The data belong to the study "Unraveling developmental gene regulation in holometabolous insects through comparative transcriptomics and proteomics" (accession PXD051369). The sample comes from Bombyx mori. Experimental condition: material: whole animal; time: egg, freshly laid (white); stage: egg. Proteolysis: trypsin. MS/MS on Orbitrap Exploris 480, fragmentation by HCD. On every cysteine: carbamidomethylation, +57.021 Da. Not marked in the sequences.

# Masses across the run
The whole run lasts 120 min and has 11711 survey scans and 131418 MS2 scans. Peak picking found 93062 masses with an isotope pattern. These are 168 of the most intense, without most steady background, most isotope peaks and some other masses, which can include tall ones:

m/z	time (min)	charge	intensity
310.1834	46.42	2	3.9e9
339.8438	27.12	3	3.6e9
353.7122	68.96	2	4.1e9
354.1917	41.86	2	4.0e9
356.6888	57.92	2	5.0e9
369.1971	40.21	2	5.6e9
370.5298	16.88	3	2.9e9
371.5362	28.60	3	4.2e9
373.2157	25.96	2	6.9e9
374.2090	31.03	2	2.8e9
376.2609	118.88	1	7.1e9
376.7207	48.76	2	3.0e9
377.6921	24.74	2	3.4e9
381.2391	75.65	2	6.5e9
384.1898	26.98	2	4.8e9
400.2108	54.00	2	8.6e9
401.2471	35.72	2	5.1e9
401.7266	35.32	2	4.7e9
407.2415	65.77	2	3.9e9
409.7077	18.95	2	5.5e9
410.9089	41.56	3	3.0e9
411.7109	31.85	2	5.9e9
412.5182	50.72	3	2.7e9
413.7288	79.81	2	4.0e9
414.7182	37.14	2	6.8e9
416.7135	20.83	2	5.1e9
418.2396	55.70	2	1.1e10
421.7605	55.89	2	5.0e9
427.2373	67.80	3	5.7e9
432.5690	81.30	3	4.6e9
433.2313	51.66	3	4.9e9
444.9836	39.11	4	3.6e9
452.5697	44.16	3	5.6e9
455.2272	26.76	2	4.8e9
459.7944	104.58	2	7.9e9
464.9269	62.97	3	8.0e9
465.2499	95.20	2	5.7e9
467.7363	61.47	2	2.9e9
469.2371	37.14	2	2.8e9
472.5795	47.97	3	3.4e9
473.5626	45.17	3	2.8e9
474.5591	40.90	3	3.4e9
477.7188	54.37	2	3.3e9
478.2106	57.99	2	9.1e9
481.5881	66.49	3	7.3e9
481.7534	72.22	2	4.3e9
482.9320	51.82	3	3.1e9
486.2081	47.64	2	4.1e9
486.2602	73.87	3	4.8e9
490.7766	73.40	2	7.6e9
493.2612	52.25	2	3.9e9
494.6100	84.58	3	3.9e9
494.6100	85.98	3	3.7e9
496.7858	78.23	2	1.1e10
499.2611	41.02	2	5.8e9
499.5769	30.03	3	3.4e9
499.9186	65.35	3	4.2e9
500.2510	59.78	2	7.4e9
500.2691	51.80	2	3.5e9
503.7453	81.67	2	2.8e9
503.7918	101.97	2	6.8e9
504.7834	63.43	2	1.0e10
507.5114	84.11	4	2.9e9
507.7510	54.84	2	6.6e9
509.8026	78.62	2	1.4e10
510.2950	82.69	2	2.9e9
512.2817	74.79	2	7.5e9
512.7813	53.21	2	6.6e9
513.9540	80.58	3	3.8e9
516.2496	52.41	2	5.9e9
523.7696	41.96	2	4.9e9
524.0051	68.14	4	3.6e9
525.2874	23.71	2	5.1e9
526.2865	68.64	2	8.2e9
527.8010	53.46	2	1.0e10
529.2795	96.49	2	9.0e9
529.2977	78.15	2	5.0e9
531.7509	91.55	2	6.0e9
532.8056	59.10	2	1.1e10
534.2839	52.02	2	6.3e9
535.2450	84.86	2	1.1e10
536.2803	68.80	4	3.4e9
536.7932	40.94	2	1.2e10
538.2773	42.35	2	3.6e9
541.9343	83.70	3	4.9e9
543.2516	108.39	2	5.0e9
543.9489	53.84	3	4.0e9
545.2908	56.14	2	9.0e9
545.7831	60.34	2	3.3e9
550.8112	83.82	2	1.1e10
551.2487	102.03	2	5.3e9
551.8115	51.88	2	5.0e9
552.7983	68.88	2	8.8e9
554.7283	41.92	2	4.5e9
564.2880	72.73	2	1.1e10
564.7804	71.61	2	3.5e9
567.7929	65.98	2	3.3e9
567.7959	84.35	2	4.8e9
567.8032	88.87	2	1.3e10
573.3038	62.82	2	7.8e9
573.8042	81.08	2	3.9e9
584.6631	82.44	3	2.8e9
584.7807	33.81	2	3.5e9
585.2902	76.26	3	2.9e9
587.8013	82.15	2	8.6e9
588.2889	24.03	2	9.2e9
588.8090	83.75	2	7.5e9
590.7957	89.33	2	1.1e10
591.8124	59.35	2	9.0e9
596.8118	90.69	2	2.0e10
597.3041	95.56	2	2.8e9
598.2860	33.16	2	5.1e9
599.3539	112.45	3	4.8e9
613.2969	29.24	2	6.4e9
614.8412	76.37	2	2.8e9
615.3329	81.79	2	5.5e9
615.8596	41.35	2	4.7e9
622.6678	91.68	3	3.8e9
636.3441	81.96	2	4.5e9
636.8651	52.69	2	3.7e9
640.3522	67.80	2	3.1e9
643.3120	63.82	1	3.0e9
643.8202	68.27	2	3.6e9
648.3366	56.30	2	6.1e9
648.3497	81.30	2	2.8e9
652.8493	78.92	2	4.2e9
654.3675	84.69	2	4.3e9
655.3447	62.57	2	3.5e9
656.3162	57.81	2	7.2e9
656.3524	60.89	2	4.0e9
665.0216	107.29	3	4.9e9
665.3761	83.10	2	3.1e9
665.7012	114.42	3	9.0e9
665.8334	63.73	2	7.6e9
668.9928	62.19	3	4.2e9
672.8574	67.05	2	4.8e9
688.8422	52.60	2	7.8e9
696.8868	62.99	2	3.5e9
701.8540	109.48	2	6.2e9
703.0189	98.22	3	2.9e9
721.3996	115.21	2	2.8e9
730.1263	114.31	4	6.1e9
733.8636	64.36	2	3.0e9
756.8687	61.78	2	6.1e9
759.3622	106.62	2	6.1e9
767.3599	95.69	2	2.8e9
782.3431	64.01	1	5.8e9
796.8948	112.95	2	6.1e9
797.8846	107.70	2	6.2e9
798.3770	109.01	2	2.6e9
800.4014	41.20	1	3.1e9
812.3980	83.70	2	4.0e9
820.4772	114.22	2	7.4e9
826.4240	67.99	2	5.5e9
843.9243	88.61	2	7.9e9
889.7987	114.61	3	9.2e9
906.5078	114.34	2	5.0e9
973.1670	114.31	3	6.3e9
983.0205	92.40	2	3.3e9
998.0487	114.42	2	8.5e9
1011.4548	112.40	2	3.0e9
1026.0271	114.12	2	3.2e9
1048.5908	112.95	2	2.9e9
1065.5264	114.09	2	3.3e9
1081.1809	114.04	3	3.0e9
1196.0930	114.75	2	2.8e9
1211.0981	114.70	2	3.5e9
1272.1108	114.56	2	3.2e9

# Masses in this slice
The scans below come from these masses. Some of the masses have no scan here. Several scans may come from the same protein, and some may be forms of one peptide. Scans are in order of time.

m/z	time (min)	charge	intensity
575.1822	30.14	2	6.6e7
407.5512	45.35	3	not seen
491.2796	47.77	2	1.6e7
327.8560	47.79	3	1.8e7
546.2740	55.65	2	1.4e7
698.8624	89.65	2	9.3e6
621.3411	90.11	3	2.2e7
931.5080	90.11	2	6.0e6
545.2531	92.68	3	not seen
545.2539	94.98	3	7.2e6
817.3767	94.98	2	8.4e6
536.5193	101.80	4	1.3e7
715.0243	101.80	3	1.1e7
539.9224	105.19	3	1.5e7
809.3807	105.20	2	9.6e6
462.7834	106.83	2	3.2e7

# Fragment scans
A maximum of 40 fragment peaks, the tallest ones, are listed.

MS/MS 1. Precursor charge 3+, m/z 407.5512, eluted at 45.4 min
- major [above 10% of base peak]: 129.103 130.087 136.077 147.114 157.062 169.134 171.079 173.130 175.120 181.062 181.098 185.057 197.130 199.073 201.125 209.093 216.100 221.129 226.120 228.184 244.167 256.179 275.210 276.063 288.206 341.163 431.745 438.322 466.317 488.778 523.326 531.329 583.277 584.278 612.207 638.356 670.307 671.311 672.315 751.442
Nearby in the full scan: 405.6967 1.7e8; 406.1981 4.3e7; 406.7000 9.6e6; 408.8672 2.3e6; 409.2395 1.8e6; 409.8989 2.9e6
Assigned peaks:
- 147.114: y_1 +K
- 275.210: y_2 +K
- 523.326: y_4 +TF
- 638.356: y_5 +D
- 751.442: y_6 +I
- 488.778: y_8^2+ +PQ
- 129.103: y_1-H2O
- 130.087: y_1-NH3
- 431.745: y_7-NH3^2+
- 216.100: a_2
Best match: NEPQIDTFKK with an M+1 precursor (99%)

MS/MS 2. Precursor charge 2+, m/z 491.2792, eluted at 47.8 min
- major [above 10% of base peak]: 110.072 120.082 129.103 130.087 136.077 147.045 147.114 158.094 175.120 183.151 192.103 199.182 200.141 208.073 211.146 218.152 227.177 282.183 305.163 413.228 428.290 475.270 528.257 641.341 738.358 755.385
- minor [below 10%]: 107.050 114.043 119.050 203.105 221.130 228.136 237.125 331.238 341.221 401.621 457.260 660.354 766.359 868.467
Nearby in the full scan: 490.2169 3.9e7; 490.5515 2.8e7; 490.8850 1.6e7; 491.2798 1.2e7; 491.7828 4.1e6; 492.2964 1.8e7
Assigned peaks:
- 175.120: y_1 +R
- 413.228: y_3 +TH
- 528.257: y_4 +D
- 641.341: y_5 +L
- 755.385: y_6 +N
- 868.467: y_7 +I
- 227.177: b_2 +LI
- 341.221: b_3 +N
- 158.094: y_1-NH3
- 738.358: y_6-NH3
- 199.182: a_2
- 200.141: internal-IN-CO
- 228.136: internal-IN
- 110.072: immonium H
Best match: LINLDTHR (99%)

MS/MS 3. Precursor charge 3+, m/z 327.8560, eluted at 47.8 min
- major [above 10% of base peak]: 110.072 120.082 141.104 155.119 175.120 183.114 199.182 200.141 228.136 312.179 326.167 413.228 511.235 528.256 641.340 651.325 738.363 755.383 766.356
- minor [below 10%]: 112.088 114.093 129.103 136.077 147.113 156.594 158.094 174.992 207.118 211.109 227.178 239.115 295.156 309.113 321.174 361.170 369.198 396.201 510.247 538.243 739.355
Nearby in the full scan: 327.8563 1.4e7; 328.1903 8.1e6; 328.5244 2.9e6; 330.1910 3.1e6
Same neutral mass as scan 2, at another charge and at about the same time. Shared peaks include scan 2's b_2, y_1, y_3, y_4, y_5 and y_6.
Assigned peaks:
- 175.120: y_1 +R
- 312.179: y_2 +H
- 156.594: y_2^2+
- 413.228: y_3 +T
- 207.118: y_3^2+
- 528.256: y_4 +D
- 641.340: y_5 +L
- 321.174: y_5^2+
- 755.383: y_6 +N
- 227.178: b_2 +LI
- 158.094: y_1-NH3
- 295.156: y_2-NH3
- 396.201: y_3-NH3
- 510.247: y_4-H2O
- 738.363: y_6-NH3
- 199.182: a_2
- 200.141: internal-IN-CO
- 228.136: internal-IN
- 239.115: internal-TH
- 110.072: immonium H
- 112.088: immonium R-NH3
Best match: LINLDTHR (99%)

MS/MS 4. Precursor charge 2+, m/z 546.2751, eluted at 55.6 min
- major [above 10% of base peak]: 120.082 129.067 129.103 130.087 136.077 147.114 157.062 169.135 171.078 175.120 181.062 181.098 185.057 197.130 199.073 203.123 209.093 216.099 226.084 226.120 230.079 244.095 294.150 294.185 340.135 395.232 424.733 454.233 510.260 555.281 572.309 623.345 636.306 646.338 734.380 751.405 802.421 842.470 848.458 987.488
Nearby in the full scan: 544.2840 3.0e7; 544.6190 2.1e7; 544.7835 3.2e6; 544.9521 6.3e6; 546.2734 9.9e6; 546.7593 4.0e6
Assigned peaks:
- 147.114: y_1 +K
- 294.185: y_2 +F
- 395.232: y_3 +T
- 510.260: y_4 +D
- 623.345: y_5 +I
- 751.405: y_6 +Q
- 848.458: y_7 +P
- 424.733: y_7^2+
- 244.095: b_2 +NE
- 129.103: y_1-H2O
- 130.087: y_1-NH3
- 734.380: y_6-NH3
- 226.084: b_2-H2O
- 216.099: a_2
- 226.120: internal-PQ
- 454.233: internal-PQID
- 555.281: internal-PQIDT
- 120.082: immonium F
Best match: NEPQIDTFK (99%)

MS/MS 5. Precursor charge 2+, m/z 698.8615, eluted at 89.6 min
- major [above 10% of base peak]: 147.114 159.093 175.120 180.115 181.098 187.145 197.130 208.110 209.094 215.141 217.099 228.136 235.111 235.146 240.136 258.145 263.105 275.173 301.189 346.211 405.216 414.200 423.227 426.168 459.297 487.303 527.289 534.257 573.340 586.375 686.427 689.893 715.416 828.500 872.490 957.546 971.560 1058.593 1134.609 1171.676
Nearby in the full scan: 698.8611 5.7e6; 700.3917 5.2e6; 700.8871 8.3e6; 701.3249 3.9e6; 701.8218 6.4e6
Assigned peaks:
- 147.114: y_1 +K
- 275.173: y_2 +Q
- 346.211: y_3 +A
- 459.297: y_4 +I
- 573.340: y_5 +N
- 686.427: y_6 +L
- 872.490: y_8 +GE
- 971.560: y_9 +V
- 263.105: b_2 +FD
- 426.168: b_3 +Y
- 258.145: y_2-NH3
- 235.111: a_2
- 228.136: internal-LN
- 414.200: internal-GELN
Best match: FDYVGELNIAQK (99%)

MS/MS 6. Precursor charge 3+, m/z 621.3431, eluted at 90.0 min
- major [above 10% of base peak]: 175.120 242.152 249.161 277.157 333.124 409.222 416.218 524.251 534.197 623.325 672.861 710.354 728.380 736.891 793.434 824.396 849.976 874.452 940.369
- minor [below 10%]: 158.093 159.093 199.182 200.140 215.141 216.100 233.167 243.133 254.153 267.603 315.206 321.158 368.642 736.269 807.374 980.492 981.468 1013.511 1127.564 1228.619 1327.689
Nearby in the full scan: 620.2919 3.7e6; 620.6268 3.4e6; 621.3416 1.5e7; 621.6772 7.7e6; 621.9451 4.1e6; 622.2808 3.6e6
Assigned peaks:
- 175.120: y_1 +R
- 874.452: y_6
- 623.325: y_9^2+ +TNR
- 672.861: y_10^2+ +V
- 736.891: y_11^2+ +Q
- 793.434: y_12^2+ +L
- 849.976: y_13^2+ +L
- 277.157: b_2 +YL
- 158.093: y_1-NH3
- 321.158: y_2-NH3
- 1127.564: y_8-NH3
- 1228.619: y_9-NH3
- 1327.689: y_10-NH3
- 728.380: y_11-NH3^2+
- 249.161: a_2
- 216.100: internal-TN
- 242.152: internal-LQ
Best match: YLLQVTNRPIYYYR (99%)

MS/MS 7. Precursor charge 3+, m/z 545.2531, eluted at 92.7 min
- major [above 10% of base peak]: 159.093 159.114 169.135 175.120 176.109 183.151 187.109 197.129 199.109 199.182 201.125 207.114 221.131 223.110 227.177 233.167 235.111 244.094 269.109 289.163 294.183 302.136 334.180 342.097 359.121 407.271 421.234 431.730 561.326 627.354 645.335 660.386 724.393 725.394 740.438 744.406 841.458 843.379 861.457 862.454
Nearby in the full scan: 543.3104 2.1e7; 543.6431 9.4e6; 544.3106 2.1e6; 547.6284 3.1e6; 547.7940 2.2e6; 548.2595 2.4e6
Assigned peaks:
- 294.183: y_2 +FK
- 407.271: y_3 +L
- 627.354: y_5 +GY
- 740.438: y_6 +L
- 235.111: b_2 +YA
- 207.114: a_2
Best match: YAMHM(ox)DELGYLFK (75%); YAM(ox)HMDELGYLFK (15%)

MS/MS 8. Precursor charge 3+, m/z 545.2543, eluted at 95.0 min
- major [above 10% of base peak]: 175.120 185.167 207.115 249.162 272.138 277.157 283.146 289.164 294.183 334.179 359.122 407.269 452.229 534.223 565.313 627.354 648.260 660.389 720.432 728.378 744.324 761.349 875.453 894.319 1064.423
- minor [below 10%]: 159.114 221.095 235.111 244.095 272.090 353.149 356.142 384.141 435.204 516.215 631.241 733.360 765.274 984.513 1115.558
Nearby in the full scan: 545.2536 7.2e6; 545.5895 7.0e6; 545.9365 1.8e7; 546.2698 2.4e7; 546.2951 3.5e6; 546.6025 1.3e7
Assigned peaks:
- 294.183: y_2 +FK
- 407.269: y_3 +L
- 627.354: y_5 +GY
- 984.513: y_8 +DEL
- 1115.558: y_9 +M
- 235.111: b_2 +YA
- 765.274: b_6
- 894.319: b_7 +E
- 1064.423: b_9 +LG
- 744.324: b_12^2+ +YLF
- 277.157: y_2-NH3
- 207.115: a_2
- 334.179: internal-LGY
- 356.142: internal-AM(ox)H
Best match: YAM(ox)HMDELGYLFK (75%); YAMHM(ox)DELGYLFK (25%)

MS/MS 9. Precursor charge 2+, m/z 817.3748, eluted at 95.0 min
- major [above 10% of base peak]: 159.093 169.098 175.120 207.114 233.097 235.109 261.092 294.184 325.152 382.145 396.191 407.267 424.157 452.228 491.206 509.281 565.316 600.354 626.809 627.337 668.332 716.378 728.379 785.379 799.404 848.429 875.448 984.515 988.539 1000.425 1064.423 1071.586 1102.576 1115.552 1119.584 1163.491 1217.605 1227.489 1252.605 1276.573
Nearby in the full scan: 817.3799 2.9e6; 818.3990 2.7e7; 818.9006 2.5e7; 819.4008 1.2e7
Assigned peaks:
- 294.184: y_2 +FK
- 407.267: y_3 +L
- 984.515: y_8
- 1115.552: y_9 +M
- 1252.605: y_10 +H
- 626.809: y_10^2+
- 235.109: b_2 +YA
- 382.145: b_3 +M(ox)
- 1064.423: b_9
- 1227.489: b_10 +Y
- 1000.425: b_9-CH4SO
- 1163.491: b_10-CH4SO
- 1276.573: b_11-CH4SO
- 207.114: a_2
- 785.379: precursor-CH4SO^2+
Best match: YAM(ox)HMDELGYLFK (99%)

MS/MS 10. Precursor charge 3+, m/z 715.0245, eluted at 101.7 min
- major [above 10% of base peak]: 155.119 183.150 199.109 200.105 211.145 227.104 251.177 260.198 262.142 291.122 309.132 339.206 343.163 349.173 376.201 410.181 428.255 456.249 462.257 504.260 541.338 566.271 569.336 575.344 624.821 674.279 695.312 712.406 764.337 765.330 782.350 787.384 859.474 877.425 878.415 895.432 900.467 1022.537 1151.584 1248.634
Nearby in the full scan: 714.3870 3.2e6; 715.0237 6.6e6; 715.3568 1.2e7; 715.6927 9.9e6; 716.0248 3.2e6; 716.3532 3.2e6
Assigned peaks:
- 262.142: y_2 +DK
- 349.173: y_3 +S
- 462.257: y_4 +L
- 575.344: y_5 +L
- 712.406: y_6 +H
- 859.474: y_7 +F
- 1022.537: y_8 +Y
- 1151.584: y_9 +E
- 1248.634: y_10 +P
- 624.821: y_10^2+
- 309.132: b_3 +GNH
- 410.181: b_4 +T
- 566.271: b_6 +GV
- 695.312: b_7 +E
- 782.350: b_8 +S
- 895.432: b_9 +L
- 291.122: b_3-H2O
- 764.337: b_8-H2O
- 877.425: b_9-H2O
- 183.150: internal-LP-CO
- 199.109: internal-PE-CO
- 211.145: internal-LP
- 227.104: internal-PE
- 787.384: internal-PEYFHL
Best match: GNHTGVESLPEYFHLLSDK (99%)

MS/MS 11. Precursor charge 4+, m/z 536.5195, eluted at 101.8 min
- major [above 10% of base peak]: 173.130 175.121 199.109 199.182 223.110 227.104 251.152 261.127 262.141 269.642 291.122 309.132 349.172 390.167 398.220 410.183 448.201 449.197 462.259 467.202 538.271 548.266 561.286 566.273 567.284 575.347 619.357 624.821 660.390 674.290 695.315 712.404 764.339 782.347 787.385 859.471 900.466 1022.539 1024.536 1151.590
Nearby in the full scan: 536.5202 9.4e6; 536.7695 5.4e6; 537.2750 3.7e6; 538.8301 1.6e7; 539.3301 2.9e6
The same neutral mass as scan 10, at another charge and at about the same time. Shared peaks include scan 10's y_3, y_4, y_5, y_6, y_7, y_8, y_9 and y_10^2+.
Assigned peaks:
- 262.141: y_2 +DK
- 349.172: y_3 +S
- 462.259: y_4 +L
- 575.347: y_5 +L
- 712.404: y_6 +H
- 859.471: y_7 +F
- 1022.539: y_8 +Y
- 1151.590: y_9 +E
- 624.821: y_10^2+ +P
- 309.132: b_3 +GNH
- 410.183: b_4 +T
- 467.202: b_5 +G
- 566.273: b_6 +V
- 695.315: b_7 +E
- 782.347: b_8 +S
- 567.284: y_9-H2O^2+
- 291.122: b_3-H2O
- 449.197: b_5-H2O
- 548.266: b_6-H2O
- 764.339: b_8-H2O
- 199.109: internal-PE-CO
- 227.104: internal-PE
- 251.152: internal-HL
- 390.167: internal-PEY
- 398.220: internal-FHL
- 448.201: internal-YFH
- 561.286: internal-YFHL
- 787.385: internal-PEYFHL
Best match: GNHTGVESLPEYFHLLSDK (99%)

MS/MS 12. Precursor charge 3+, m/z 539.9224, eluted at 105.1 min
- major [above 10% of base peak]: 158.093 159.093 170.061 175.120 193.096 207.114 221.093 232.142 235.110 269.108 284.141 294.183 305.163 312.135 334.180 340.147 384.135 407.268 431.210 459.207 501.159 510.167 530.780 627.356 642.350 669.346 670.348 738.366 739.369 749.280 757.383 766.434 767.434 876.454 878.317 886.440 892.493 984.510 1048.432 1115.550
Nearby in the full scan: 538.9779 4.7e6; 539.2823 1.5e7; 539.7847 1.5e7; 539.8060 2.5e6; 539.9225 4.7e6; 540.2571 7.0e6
Against scan 9, this peptide measures about 15.99 Da lighter. The peaks in common include that scan's b_2, y_2, y_3, y_8 and y_9. Moved by the same mass: that scan's b_9 to 1048.432.
Assigned peaks:
- 294.183: y_2 +FK
- 407.268: y_3 +L
- 627.356: y_5 +GY
- 984.510: y_8 +DEL
- 1115.550: y_9 +M
- 235.110: b_2 +YA
- 749.280: b_6
- 878.317: b_7 +E
- 1048.432: b_9 +LG
- 207.114: a_2
- 334.180: internal-LGY
- 340.147: internal-AMH
- 384.135: internal-HMD
Best match: YAMHMDELGYLFK (99%)

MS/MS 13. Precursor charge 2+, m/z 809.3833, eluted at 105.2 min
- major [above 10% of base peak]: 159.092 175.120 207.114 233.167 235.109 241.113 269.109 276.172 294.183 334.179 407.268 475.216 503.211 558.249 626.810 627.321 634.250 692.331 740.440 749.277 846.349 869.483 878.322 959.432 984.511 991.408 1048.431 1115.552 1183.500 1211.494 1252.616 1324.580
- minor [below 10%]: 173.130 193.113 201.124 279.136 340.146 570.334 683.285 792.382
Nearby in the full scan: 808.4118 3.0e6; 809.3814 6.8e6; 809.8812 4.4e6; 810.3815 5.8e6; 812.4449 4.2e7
The same neutral mass as scan 12, at another charge and at about the same time. Shared peaks include that scan's b_2, b_6, b_7, b_9, y_2, y_3, y_8 and y_9.
Assigned peaks:
- 294.183: y_2 +FK
- 407.268: y_3 +L
- 570.334: y_4 +Y
- 740.440: y_6 +LG
- 869.483: y_7 +E
- 984.511: y_8 +D
- 1115.552: y_9 +M
- 1252.616: y_10 +H
- 626.810: y_10^2+
- 692.331: y_11^2+ +M
- 235.109: b_2 +YA
- 503.211: b_4 +MH
- 634.250: b_5 +M
- 749.277: b_6 +D
- 878.322: b_7 +E
- 991.408: b_8 +L
- 1048.431: b_9 +G
- 1211.494: b_10 +Y
- 1324.580: b_11 +L
- 276.172: y_2-H2O
- 207.114: a_2
- 475.216: a_4
- 1183.500: a_10
- 241.113: internal-MH-CO
- 269.109: internal-MH
- 334.179: internal-LGY
- 340.146: internal-AMH
Best match: YAMHMDELGYLFK (99%)

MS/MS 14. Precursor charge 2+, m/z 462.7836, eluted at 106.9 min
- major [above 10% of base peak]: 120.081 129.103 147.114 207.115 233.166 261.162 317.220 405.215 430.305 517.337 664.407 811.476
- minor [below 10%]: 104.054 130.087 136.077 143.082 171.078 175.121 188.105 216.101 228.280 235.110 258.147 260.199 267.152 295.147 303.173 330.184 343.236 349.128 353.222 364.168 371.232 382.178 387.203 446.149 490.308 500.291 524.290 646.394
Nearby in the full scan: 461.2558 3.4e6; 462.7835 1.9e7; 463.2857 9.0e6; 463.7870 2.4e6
Assigned peaks:
- 147.114: y_1 +K
- 260.199: y_2 +L
- 317.220: y_3 +G
- 430.305: y_4 +L
- 517.337: y_5 +S
- 664.407: y_6 +F
- 811.476: y_7 +F
- 261.162: b_2 +IF
- 129.103: y_1-H2O
- 130.087: y_1-NH3
- 646.394: y_6-H2O
- 233.166: a_2
- 207.115: internal-FS-CO
- 235.110: internal-FS
- 258.147: internal-SLG
- 267.152: internal-FF-CO
- 295.147: internal-FF
- 364.168: internal-FFS-H2O
- 371.232: internal-SLGL
- 382.178: internal-FFS
- 405.215: internal-FSLG
- 120.081: immonium F
Best match: IFFSLGLK (99%)

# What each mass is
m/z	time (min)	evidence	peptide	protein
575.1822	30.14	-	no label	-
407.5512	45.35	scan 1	NEPQIDTFKK with an M+1 precursor	Bmcce-5bl
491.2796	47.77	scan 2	LINLDTHR	Bmcce-5bl
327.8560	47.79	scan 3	LINLDTHR	Bmcce-5bl
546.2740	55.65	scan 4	NEPQIDTFK	Bmcce-5bl
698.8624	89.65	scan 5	FDYVGELNIAQK	Bmcce-5bl
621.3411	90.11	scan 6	YLLQVTNRPIYYYR	Bmcce-5bl
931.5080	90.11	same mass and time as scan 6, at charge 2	YLLQVTNRPIYYYR	Bmcce-5bl
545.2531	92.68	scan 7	YAMHM(ox)DELGYLFK (site uncertain)	Bmcce-5bl
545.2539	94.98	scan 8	YAM(ox)HMDELGYLFK (site uncertain)	Bmcce-5bl
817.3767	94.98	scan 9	YAM(ox)HMDELGYLFK	Bmcce-5bl
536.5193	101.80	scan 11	GNHTGVESLPEYFHLLSDK	Bmcce-5bl
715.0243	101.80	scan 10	GNHTGVESLPEYFHLLSDK	Bmcce-5bl
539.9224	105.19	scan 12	YAMHMDELGYLFK	Bmcce-5bl
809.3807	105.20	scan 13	YAMHMDELGYLFK	Bmcce-5bl
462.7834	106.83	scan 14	IFFSLGLK	Bmcce-5bl

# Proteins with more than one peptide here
- Scans 1, 2, 3, 4, 5, 6, 7, 8, 9, 10, 11, 12, 13 and 14: 8 peptides of Carboxyl/cholinesterase 5BL (Bmcce-5bl, D2KWC4). These scans cover residues 379-405, 409-455 and 551-560 of its 756 residues.